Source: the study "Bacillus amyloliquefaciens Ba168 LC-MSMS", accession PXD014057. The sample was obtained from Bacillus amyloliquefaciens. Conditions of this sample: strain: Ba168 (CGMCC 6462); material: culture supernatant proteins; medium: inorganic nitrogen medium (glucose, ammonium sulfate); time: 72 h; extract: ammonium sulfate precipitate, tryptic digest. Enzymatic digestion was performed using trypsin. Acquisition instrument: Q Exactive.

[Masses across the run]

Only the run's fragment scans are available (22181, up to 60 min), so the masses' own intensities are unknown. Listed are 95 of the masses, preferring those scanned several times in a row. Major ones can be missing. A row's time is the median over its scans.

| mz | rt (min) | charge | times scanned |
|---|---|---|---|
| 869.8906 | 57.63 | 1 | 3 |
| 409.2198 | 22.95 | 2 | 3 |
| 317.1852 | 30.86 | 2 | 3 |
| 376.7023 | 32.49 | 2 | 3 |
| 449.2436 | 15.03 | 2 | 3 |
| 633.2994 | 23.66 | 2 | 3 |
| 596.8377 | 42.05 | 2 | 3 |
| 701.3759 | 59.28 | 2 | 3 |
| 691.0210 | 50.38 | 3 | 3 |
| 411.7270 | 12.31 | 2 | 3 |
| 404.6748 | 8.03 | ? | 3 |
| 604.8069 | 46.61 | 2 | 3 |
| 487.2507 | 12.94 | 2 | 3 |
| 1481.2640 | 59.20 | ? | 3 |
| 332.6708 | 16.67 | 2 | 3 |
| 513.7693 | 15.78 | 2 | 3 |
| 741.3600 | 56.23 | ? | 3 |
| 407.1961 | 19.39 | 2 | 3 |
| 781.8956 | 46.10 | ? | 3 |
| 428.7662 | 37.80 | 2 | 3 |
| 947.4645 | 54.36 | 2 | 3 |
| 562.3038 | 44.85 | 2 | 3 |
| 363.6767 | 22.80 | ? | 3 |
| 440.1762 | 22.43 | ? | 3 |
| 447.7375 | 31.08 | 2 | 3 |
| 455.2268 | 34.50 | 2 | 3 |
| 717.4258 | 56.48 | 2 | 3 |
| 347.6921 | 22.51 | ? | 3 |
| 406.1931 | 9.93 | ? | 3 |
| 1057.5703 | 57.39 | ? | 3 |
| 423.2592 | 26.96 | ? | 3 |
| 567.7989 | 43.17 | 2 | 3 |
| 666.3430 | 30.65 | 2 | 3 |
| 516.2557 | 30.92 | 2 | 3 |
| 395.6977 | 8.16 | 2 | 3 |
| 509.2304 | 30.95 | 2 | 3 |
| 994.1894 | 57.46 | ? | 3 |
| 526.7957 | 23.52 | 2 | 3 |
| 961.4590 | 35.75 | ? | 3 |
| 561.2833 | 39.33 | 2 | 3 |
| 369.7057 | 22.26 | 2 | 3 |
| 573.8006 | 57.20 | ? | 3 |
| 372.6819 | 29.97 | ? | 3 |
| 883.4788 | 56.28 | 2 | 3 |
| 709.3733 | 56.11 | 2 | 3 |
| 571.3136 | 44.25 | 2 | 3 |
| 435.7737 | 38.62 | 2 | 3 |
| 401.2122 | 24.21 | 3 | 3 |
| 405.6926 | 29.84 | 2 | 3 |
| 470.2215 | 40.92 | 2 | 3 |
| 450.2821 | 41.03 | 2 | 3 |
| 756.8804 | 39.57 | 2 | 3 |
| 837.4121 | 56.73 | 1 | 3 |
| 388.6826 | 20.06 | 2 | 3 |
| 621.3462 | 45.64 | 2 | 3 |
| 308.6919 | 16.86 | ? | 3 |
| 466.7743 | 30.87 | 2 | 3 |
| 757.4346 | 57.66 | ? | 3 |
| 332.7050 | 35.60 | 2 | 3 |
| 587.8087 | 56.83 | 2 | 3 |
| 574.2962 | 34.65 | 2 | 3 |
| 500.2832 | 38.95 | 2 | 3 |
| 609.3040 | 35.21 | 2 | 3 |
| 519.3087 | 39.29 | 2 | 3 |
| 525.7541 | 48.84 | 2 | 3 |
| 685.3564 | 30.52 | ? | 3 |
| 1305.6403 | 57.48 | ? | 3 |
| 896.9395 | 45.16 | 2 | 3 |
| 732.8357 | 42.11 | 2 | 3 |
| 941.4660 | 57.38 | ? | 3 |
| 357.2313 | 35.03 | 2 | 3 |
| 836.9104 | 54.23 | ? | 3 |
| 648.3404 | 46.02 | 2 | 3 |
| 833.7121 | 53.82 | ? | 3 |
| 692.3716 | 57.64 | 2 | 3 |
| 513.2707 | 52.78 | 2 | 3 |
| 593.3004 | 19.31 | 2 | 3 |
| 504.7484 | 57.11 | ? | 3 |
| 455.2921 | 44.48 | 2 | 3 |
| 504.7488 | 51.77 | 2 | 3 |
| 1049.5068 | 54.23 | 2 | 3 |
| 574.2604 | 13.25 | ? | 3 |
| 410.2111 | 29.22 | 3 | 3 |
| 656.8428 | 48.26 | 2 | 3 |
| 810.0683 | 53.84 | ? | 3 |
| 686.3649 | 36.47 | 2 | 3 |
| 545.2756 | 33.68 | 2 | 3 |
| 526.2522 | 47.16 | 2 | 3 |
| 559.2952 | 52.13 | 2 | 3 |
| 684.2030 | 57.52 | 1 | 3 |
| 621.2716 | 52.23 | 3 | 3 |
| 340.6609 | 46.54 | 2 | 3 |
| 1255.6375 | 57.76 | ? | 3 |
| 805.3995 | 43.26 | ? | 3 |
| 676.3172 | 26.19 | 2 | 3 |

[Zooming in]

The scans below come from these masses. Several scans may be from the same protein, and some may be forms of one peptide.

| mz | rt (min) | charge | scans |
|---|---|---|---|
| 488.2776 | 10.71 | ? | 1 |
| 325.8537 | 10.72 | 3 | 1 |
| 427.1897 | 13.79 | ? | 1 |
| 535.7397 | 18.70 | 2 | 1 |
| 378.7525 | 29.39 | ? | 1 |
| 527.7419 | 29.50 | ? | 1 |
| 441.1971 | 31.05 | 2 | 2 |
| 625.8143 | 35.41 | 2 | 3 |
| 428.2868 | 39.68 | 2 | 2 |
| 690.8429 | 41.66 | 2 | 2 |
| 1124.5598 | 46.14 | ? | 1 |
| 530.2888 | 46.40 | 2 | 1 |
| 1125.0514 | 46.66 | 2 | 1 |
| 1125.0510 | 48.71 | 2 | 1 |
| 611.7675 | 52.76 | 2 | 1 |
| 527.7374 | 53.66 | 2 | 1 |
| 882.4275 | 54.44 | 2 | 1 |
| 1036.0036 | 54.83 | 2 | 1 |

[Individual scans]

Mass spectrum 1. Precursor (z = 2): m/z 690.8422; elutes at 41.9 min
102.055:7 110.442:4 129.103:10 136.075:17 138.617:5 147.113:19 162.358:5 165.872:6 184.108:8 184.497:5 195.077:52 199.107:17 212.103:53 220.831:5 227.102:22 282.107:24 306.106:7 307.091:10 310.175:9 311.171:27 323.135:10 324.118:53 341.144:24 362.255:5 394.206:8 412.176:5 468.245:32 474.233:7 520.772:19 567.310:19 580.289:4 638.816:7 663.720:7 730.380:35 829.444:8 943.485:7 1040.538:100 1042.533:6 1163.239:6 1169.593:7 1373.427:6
Best candidate: NPEPNVYVSAYK, very strong, 99%
Protein: Glucuronoxylanase XynC (ynfF, Q70K02)
Matched peaks: imm. E = 102.06, y1-H2O = 129.10, imm. Y = 136.08, y1 = 147.11, a2 = 184.11, b2-NH3 = 195.08, internal-PE-CO = 199.11, b2 = 212.10, internal-PE = 227.10, y2 = 310.18, internal-PNV = 311.17, b3-H2O = 323.14, b3-NH3 = 324.12, b3 = 341.14, y4 = 468.25, internal-PNVY = 474.23, y9^2+ = 520.77, y5 = 567.31, y6 = 730.38, y7 = 829.44, y8 = 943.49, y9 = 1040.54, y10 = 1169.59

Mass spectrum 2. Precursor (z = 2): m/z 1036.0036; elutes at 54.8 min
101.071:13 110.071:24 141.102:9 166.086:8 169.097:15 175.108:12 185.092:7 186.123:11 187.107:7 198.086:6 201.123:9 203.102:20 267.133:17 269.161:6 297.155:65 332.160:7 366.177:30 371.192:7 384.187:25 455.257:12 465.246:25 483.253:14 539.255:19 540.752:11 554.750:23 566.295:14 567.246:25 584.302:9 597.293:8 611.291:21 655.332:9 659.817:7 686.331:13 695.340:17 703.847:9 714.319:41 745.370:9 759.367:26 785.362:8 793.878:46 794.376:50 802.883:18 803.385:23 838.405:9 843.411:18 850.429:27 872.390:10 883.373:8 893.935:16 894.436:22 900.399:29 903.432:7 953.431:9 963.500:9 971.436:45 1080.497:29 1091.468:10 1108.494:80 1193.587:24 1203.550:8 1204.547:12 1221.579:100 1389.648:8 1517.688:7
Best candidate: VTDNHFWAHLPAQSVTTF, very strong, 99%
Protein: Glucuronoxylanase XynC (ynfF, Q70K02)
Matched peaks: imm. Q = 101.07, imm. H = 110.07, internal-PA-CO = 141.10, y1 = 166.09, internal-PA = 169.10, internal-TT-CO = 175.11, internal-TT-H2O = 185.09, internal-SV = 187.11, b2 = 201.12, internal-TT = 203.10, y2 = 267.13, internal-PAQ = 297.16, internal-PAQS = 384.19, internal-PAQSV = 483.25, a5 = 539.26, b9^2+ = 554.75, b5 = 567.25, internal-PAQSVT = 584.30, b10^2+ = 611.29, b11^2+ = 659.82, b12-H2O^2+ = 686.33, b12^2+ = 695.34, b6 = 714.32, b13^2+ = 759.37, b14-H2O^2+ = 793.88, b14-NH3^2+ = 794.38, b14^2+ = 802.88, b14^2+ isotope = 803.39, b15-H2O^2+ = 843.41, y8 = 850.43, b7-NH3 = 883.37, b16-H2O^2+ = 893.94, b16-H2O^2+ isotope = 894.44, b7 = 900.40, b8-H2O = 953.43, b8 = 971.44, a9 = 1080.50, b9-NH3 = 1091.47, b9 = 1108.49, a10 = 1193.59, b10-NH3 = 1204.55, b10 = 1221.58

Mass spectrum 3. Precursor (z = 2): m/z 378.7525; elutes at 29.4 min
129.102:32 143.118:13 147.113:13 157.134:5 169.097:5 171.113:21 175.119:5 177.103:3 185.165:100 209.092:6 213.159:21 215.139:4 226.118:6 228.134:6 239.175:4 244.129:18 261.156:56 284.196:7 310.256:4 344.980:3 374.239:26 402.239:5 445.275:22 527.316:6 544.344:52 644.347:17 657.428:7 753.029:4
Best candidate: VIVAINK, very strong, 99%
Protein: Glucuronoxylanase XynC (ynfF, Q70K02)
Matched peaks: y1-H2O = 129.10, internal-VA-CO = 143.12, y1 = 147.11, internal-VA = 171.11, a2 = 185.17, b2 = 213.16, internal-IN = 228.13, y2-NH3 = 244.13, y2 = 261.16, internal-IVA = 284.20, y3 = 374.24, y4 = 445.28, y5-NH3 = 527.32, y5 = 544.34, y6 = 657.43

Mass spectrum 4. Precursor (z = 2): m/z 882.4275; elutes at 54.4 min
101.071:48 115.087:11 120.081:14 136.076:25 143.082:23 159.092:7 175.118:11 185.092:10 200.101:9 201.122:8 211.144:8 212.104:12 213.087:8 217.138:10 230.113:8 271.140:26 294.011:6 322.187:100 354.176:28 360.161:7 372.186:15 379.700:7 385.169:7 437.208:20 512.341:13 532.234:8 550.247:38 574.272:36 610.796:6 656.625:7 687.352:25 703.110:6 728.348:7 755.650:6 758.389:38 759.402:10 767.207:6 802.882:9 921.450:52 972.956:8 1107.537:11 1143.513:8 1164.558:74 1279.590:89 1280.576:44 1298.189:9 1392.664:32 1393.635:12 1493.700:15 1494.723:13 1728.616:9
Best candidate: AAQTLDGWYALHDFR, very strong, 99%
Protein: Coproheme decarboxylase (chdC, A0AAP3YD54)
Matched peaks: imm. Q = 101.07, a2 = 115.09, imm. F = 120.08, imm. Y = 136.08, b2 = 143.08, imm. W = 159.09, y1 = 175.12, internal-AQ = 200.10, internal-QT-H2O = 212.10, internal-QT = 230.11, b3 = 271.14, y2 = 322.19, b4-H2O = 354.18, b4 = 372.19, y3 = 437.21, y4 = 574.27, y5 = 687.35, y6 = 758.39, y13-NH3^2+ = 802.88, y7 = 921.45, y8 = 1107.54, y9 = 1164.56, y10 = 1279.59, y11 = 1392.66, y12 = 1493.70

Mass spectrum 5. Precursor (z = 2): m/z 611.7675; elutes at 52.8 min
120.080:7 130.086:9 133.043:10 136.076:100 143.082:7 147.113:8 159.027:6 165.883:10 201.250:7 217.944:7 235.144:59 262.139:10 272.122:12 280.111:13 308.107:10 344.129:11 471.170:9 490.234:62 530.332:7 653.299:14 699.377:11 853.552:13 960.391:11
Best candidate: YVC(cam)FYPMDK, very strong, 99%
Protein: Coproheme decarboxylase (chdC, A0AAP3YD54)
Matched peaks: imm. F = 120.08, y1-NH3 = 130.09, imm. C(cam) = 133.04, imm. Y = 136.08, y1 = 147.11, a2 = 235.14, y2 = 262.14, internal-C(cam)F-CO = 280.11, internal-C(cam)F = 308.11, internal-PMD = 344.13, internal-C(cam)FY = 471.17, y4 = 490.23, y5 = 653.30, y7 = 960.39

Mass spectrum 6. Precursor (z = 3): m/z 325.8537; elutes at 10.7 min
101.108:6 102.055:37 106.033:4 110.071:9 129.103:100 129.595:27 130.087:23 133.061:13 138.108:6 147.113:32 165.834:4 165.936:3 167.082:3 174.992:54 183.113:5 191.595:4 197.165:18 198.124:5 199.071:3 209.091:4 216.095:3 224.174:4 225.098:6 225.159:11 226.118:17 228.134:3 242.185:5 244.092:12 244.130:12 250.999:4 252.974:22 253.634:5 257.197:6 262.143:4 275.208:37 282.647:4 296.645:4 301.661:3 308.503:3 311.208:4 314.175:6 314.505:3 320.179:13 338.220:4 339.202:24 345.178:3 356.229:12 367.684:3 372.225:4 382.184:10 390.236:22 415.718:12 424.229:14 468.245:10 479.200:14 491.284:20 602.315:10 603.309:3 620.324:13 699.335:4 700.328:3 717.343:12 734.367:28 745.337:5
Best candidate: KLNEKESK, moderate, 70%; something else, very weak, 30%
Matched peaks: a1 = 101.11, imm. E = 102.06, y1-H2O = 129.10, y1-NH3 = 130.09, y1 = 147.11, b2-H2O = 224.17, b2-NH3 = 225.16, b2 = 242.19, y5-H2O^2+ = 301.66, prec-NH3^3+ = 320.18, b3-H2O = 338.22, b3-NH3 = 339.20, y3-H2O = 345.18, b3 = 356.23, y6^2+ = 367.68, y7-NH3^2+ = 415.72, y7^2+ = 424.23, b4-NH3 = 468.25, y4 = 491.28, y5-H2O = 602.32, y5 = 620.32, y6-NH3 = 717.34, y6 = 734.37

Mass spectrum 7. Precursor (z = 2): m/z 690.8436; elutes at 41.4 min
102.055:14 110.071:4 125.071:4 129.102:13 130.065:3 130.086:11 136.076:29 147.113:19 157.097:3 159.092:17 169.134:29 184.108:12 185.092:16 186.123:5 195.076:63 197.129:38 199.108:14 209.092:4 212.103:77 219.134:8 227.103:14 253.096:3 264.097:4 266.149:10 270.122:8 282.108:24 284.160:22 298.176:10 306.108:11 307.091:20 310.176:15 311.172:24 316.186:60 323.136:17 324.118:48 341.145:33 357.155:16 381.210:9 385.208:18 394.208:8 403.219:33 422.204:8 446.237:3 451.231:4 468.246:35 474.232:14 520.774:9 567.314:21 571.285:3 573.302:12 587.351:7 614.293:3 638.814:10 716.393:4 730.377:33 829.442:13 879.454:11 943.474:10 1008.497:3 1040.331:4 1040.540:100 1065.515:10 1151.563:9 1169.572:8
The same precursor as scan 1. The peaks in common include that scan's y1, y2, y4, y5, y6, y7, y9 and y9^2+.
Best candidate: NPEPNVYVSAYK, very strong, 99%
Protein: Glucuronoxylanase XynC (ynfF, Q70K02)
Matched peaks: imm. E = 102.06, y1-H2O = 129.10, y1-NH3 = 130.09, imm. Y = 136.08, y1 = 147.11, a2 = 184.11, b2-NH3 = 195.08, internal-PE-CO = 199.11, internal-PE-H2O = 209.09, b2 = 212.10, internal-PE = 227.10, y2 = 310.18, internal-PNV = 311.17, b3-H2O = 323.14, b3-NH3 = 324.12, b3 = 341.15, y3 = 381.21, y4 = 468.25, internal-PNVY = 474.23, y9^2+ = 520.77, y5 = 567.31, internal-PNVYV = 573.30, y6 = 730.38, y7 = 829.44, y9 = 1040.54, y10-H2O = 1151.56

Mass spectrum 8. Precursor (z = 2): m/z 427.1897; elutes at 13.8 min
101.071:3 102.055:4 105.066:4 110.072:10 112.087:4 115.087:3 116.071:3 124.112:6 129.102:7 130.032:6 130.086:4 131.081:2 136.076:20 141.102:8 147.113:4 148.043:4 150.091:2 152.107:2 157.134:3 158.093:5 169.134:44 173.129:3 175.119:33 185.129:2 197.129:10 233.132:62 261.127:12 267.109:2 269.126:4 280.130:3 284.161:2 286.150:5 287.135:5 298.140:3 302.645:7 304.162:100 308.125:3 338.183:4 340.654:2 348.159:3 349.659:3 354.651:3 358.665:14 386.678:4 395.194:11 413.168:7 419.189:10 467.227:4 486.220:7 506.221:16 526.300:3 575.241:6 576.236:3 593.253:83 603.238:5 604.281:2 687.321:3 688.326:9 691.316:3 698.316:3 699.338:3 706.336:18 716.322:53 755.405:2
Best candidate: M(ox)LSSDER, very strong, 99%
Protein: Coproheme decarboxylase (chdC, A0AAP3YD54)
Matched peaks: imm. E = 102.06, imm. R-NH3 = 112.09, y1-NH3 = 158.09, y1 = 175.12, b2-CH4SO = 197.13, a2 = 233.13, b2 = 261.13, b3-CH4SO = 284.16, y2-H2O = 286.15, y2-NH3 = 287.14, y2 = 304.16, b3 = 348.16, prec-CH4SO^2+ = 395.19, y3 = 419.19, b5-CH4SO = 486.22, y4 = 506.22, y5-H2O = 575.24, y5 = 593.25, y6-H2O = 688.33, y6 = 706.34

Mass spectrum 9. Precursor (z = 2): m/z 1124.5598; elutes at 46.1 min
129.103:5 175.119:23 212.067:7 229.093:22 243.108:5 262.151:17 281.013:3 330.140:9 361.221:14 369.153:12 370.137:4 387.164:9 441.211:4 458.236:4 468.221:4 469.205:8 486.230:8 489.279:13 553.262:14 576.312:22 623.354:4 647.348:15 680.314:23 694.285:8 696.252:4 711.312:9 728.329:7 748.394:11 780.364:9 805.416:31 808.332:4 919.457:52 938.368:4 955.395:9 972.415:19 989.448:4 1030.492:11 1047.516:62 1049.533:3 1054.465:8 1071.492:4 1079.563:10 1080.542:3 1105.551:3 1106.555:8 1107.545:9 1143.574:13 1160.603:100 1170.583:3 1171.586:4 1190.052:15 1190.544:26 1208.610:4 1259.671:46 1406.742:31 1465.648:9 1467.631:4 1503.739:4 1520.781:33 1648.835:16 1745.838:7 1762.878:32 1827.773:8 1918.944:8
Best candidate: NNTGVNQNFVLQNGTASQVSR, very strong, 99%
Protein: Glucuronoxylanase XynC (ynfF, Q70K02)
Matched peaks: y1 = 175.12, b2-NH3 = 212.07, b2 = 229.09, internal-NQ = 243.11, y2 = 262.15, b3 = 330.14, y3 = 361.22, b4-H2O = 369.15, b4-NH3 = 370.14, b4 = 387.16, a5 = 458.24, b5-H2O = 468.22, b5-NH3 = 469.21, b5 = 486.23, y4 = 489.28, y5 = 576.31, y6 = 647.35, b7-NH3 = 711.31, b7 = 728.33, y7 = 748.39, y8 = 805.42, y9 = 919.46, b9-NH3 = 972.42, b9 = 989.45, y10-NH3 = 1030.49, y10 = 1047.52, b10-NH3 = 1071.49, y11-NH3 = 1143.57, y11 = 1160.60, y12 = 1259.67, y13 = 1406.74, y14 = 1520.78, y15 = 1648.84, y16 = 1762.88

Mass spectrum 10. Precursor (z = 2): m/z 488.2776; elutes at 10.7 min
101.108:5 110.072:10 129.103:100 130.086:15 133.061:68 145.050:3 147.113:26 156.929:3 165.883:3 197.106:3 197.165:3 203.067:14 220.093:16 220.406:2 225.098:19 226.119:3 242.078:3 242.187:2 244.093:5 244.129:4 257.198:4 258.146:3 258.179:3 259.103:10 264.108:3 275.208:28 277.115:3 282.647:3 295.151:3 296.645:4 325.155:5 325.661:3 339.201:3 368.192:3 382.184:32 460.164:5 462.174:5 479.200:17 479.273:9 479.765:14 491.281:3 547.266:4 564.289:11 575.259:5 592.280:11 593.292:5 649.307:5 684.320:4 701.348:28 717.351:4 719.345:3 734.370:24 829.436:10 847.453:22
Best candidate: KLENKESK, strong, 85%; something else, very weak, 15%
Protein: Cell division protein FtsZ (PV946_13670, A0AAP4DIV9)
Matched peaks: a1 = 101.11, y1-H2O = 129.10, y1-NH3 = 130.09, y1 = 147.11, b2 = 242.19, prec-H2O^2+ = 479.27, prec-NH3^2+ = 479.77, y4 = 491.28, y6-NH3 = 717.35, y6 = 734.37, b7 = 829.44, y7 = 847.45

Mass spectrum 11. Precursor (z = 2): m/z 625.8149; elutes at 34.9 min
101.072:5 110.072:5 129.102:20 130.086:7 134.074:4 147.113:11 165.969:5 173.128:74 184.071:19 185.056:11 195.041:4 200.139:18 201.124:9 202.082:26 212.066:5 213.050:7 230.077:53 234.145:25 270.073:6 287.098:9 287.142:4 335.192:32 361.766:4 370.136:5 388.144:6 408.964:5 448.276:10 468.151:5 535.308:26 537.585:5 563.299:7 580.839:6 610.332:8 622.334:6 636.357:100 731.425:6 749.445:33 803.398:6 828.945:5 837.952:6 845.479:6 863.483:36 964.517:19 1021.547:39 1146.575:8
Best candidate: unassigned

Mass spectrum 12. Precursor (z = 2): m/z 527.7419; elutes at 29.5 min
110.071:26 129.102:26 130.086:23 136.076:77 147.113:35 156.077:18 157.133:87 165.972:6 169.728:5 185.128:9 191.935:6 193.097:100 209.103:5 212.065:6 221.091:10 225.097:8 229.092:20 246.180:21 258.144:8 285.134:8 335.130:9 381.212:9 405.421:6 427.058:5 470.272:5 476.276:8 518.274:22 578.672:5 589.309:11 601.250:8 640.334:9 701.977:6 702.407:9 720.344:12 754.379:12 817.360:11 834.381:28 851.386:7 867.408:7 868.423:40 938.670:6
Best candidate: GYNMAHFSK, very strong, 99%
Protein: Glucuronoxylanase XynC (ynfF, Q70K02)
Matched peaks: imm. H = 110.07, y1-H2O = 129.10, y1-NH3 = 130.09, imm. Y = 136.08, y1 = 147.11, a2 = 193.10, internal-AH = 209.10, b2 = 221.09, internal-HF = 285.13, b3 = 335.13, y3 = 381.21, y4 = 518.27, y5 = 589.31, y6 = 720.34, y7-NH3 = 817.36, y7 = 834.38

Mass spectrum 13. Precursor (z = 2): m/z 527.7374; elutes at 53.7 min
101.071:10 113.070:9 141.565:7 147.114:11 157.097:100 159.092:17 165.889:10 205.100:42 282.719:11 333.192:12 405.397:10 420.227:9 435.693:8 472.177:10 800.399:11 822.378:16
Best candidate: TMDWTSWK, strong, 85%; something else, very weak, 15%
Protein: a variant or close relative of Coproheme decarboxylase (chdC, A0AAP3YD54)
Matched peaks: y1 = 147.11, imm. W = 159.09, a2 = 205.10, y2 = 333.19, y3 = 420.23, y6 = 822.38

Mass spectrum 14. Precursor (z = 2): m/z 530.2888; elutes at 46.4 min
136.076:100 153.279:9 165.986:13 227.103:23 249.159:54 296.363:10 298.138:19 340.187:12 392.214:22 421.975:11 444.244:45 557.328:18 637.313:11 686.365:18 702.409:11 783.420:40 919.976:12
Best candidate: LYPELPEAK, very strong, 99%
Protein: Coproheme decarboxylase (chdC, A0AAP3YD54)
Matched peaks: imm. Y = 136.08, internal-PE = 227.10, a2 = 249.16, internal-PEA = 298.14, internal-PEL = 340.19, y7^2+ = 392.21, y4 = 444.24, y5 = 557.33, internal-PELPEA = 637.31, y6 = 686.37, y7 = 783.42

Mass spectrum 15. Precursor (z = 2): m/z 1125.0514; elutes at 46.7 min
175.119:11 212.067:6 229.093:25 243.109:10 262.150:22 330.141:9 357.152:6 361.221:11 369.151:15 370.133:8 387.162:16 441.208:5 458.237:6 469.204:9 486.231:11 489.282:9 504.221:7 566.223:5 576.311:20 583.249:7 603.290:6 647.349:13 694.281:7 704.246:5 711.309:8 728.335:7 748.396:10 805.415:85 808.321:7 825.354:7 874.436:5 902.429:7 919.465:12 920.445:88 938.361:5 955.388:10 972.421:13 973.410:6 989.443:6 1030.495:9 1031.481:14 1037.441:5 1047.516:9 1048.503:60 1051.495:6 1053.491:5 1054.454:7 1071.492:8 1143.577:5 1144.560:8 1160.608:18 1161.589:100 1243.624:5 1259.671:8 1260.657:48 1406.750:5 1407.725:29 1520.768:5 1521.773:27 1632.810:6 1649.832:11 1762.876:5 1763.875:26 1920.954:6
Compared with scan 9, the neutral mass is about 0.98 Da heavier. Shared peaks include that scan's y1, y2, y3, y4, y5, y6, y7 and y8. Moved by the same mass: scan 9's y9 to 920.45, y10 to 1048.50, y11 to 1161.59, y12 to 1260.66, y13 to 1407.73.
Best candidate: NNTGVNQNFVLQN(deam)GTASQVSR, very strong, 99%
Protein: Glucuronoxylanase XynC (ynfF, Q70K02)
Matched peaks: y1 = 175.12, b2-NH3 = 212.07, b2 = 229.09, internal-NQ = 243.11, y2 = 262.15, b3 = 330.14, internal-NQN = 357.15, y3 = 361.22, b4-H2O = 369.15, b4-NH3 = 370.13, b4 = 387.16, a5 = 458.24, b5-NH3 = 469.20, b5 = 486.23, y4 = 489.28, internal-NQNF = 504.22, y5 = 576.31, b6-NH3 = 583.25, y6 = 647.35, b7-NH3 = 711.31, b7 = 728.34, y7 = 748.40, y8 = 805.42, b8-NH3 = 825.35, y9-H2O = 902.43, y9 = 920.45, b9-NH3 = 972.42, b9 = 989.44, y10-H2O = 1030.50, y10-NH3 = 1031.48, y10 = 1048.50, b10-NH3 = 1071.49, y11-H2O = 1143.58, y11-NH3 = 1144.56, y11 = 1161.59, y12-NH3 = 1243.62, y12 = 1260.66, y13 = 1407.73, y14 = 1521.77, y15-NH3 = 1632.81, y15 = 1649.83, y16 = 1763.88

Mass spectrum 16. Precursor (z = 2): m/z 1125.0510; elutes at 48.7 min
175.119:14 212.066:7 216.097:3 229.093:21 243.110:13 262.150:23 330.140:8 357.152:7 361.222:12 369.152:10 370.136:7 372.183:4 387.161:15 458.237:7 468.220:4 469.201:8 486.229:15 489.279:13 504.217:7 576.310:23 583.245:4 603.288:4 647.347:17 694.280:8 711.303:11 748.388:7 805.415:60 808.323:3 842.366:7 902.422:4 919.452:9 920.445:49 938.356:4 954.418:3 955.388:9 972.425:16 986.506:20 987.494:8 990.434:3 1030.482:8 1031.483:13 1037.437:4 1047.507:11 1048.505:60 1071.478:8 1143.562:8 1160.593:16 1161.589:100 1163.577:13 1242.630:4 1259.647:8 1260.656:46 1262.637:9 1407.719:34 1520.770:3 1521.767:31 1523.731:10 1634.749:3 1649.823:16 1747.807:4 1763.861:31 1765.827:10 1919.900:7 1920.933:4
Same precursor as scan 15, but 2 min later. Shared peaks include that scan's y9, y10, y11, y12, y13, y14, y15 and y16.
Best candidate: NNTGVNQNFVLQN(deam)GTASQVSR, very strong, 99%
Protein: Glucuronoxylanase XynC (ynfF, Q70K02)
Matched peaks: y1 = 175.12, b2-NH3 = 212.07, internal-NT = 216.10, b2 = 229.09, internal-NQ = 243.11, y2 = 262.15, b3 = 330.14, internal-NQN = 357.15, y3 = 361.22, b4-H2O = 369.15, b4-NH3 = 370.14, b4 = 387.16, a5 = 458.24, b5-H2O = 468.22, b5-NH3 = 469.20, b5 = 486.23, y4 = 489.28, internal-NQNF = 504.22, y5 = 576.31, b6-NH3 = 583.25, y6 = 647.35, b7-NH3 = 711.30, y7 = 748.39, y8 = 805.42, b8 = 842.37, y9-H2O = 902.42, y9 = 920.45, b9-NH3 = 972.43, y10-H2O = 1030.48, y10-NH3 = 1031.48, y10 = 1048.51, b10-NH3 = 1071.48, y11-H2O = 1143.56, y11 = 1161.59, y12-H2O = 1242.63, y12 = 1260.66, y13 = 1407.72, y14 = 1521.77, y15 = 1649.82, y16 = 1763.86

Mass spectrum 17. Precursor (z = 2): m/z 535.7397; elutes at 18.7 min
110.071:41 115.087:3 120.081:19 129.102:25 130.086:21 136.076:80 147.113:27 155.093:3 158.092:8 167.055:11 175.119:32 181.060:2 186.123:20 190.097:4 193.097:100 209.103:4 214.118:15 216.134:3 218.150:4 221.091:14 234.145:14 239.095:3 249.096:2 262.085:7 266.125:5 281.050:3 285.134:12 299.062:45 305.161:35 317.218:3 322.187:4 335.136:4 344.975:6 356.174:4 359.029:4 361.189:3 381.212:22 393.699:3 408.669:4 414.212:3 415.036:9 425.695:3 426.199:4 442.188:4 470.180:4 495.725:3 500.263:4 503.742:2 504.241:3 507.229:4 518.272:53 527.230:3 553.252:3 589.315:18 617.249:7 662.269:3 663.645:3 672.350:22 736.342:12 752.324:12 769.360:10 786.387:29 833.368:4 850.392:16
Compared with scan 12, the neutral mass is about 16.00 Da heavier. Shared peaks include that scan's b2, b3, y1, y3, y4 and y5. Moved by the same mass: scan 12's y6 to 736.34, y7 to 850.39.
Best candidate: GYNM(ox)AHFSK, very strong, 99%
Protein: Glucuronoxylanase XynC (ynfF, Q70K02)
Matched peaks: imm. H = 110.07, imm. F = 120.08, y1-H2O = 129.10, y1-NH3 = 130.09, imm. Y = 136.08, y1 = 147.11, a2 = 193.10, internal-AH = 209.10, y2-H2O = 216.13, b2 = 221.09, y2 = 234.15, internal-NM(ox) = 262.09, internal-HF = 285.13, b3 = 335.14, internal-AHF = 356.17, y3 = 381.21, y7-CH4SO^2+ = 393.70, y7^2+ = 425.70, internal-NM(ox)AH = 470.18, y4-H2O = 500.26, prec-CH4SO^2+ = 503.74, prec-CH4SO^2+ isotope = 504.24, y8^2+ = 507.23, y4 = 518.27, prec-NH3^2+ = 527.23, y5 = 589.32, y6-CH4SO = 672.35, y6 = 736.34, y7-CH4SO = 786.39, y7-NH3 = 833.37, y7 = 850.39

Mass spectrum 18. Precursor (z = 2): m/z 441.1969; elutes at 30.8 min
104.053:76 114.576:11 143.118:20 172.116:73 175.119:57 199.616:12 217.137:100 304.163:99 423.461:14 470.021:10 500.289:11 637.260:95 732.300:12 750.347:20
Best candidate: MLSMDER, very strong, 99%
Protein: Coproheme decarboxylase (chdC, A0AAP3YD54)
Matched peaks: imm. M = 104.05, y1 = 175.12, a2 = 217.14, y2 = 304.16, y5 = 637.26, y6 = 750.35

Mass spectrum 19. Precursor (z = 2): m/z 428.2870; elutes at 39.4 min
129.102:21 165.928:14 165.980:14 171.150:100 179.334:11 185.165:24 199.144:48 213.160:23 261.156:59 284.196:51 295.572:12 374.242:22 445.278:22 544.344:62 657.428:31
Compared with scan 3, the neutral mass is about 99.07 Da heavier. The peaks in common include that scan's y2, y3, y4, y5 and y6.
Best candidate: VVIVAINK, very strong, 99%
Protein: Glucuronoxylanase XynC (ynfF, Q70K02)
Matched peaks: y1-H2O = 129.10, a2 = 171.15, internal-VI-CO = 185.17, b2 = 199.14, internal-VI = 213.16, y2 = 261.16, internal-IVA = 284.20, y3 = 374.24, y4 = 445.28, y5 = 544.34, y6 = 657.43

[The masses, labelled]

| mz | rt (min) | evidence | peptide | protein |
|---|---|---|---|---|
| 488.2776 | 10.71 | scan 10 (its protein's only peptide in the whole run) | KLENKESK | Cell division protein FtsZ (A0AAP4DIV9) (rests on one peptide) |
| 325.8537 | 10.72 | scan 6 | KLNEKESK (uncertain) | - |
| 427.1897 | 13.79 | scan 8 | M(ox)LSSDER | chdC |
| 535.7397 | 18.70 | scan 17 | GYNM(ox)AHFSK | ynfF |
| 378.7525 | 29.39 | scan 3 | VIVAINK | ynfF |
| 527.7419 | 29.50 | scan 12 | GYNMAHFSK | ynfF |
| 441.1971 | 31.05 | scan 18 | MLSMDER | chdC |
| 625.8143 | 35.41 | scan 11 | unassigned | - |
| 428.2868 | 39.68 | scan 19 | VVIVAINK | ynfF |
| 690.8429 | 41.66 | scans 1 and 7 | NPEPNVYVSAYK | ynfF |
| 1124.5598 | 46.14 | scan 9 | NNTGVNQNFVLQNGTASQVSR | ynfF |
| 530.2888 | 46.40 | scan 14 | LYPELPEAK | chdC |
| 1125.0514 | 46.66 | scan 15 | NNTGVNQNFVLQN(deam)GTASQVSR | ynfF |
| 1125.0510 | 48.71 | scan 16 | NNTGVNQNFVLQN(deam)GTASQVSR | ynfF |
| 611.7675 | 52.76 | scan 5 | YVC(cam)FYPMDK | chdC |
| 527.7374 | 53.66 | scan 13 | TMDWTSWK | a variant or close relative of chdC |
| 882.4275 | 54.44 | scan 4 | AAQTLDGWYALHDFR | chdC |
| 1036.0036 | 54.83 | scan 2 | VTDNHFWAHLPAQSVTTF | ynfF |

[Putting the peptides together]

- Scans 1, 2, 3, 7, 9, 12, 15, 16, 17 and 19: 6 peptides of Glucuronoxylanase XynC (ynfF, Q70K02). These scans cover residues 319-327, 341-352, 357-385 and 402-419 of its 423 residues.
- Scans 4, 5, 8, 13, 14 and 18: 6 peptides of Coproheme decarboxylase (chdC, A0AAP3YD54) or of its close relatives.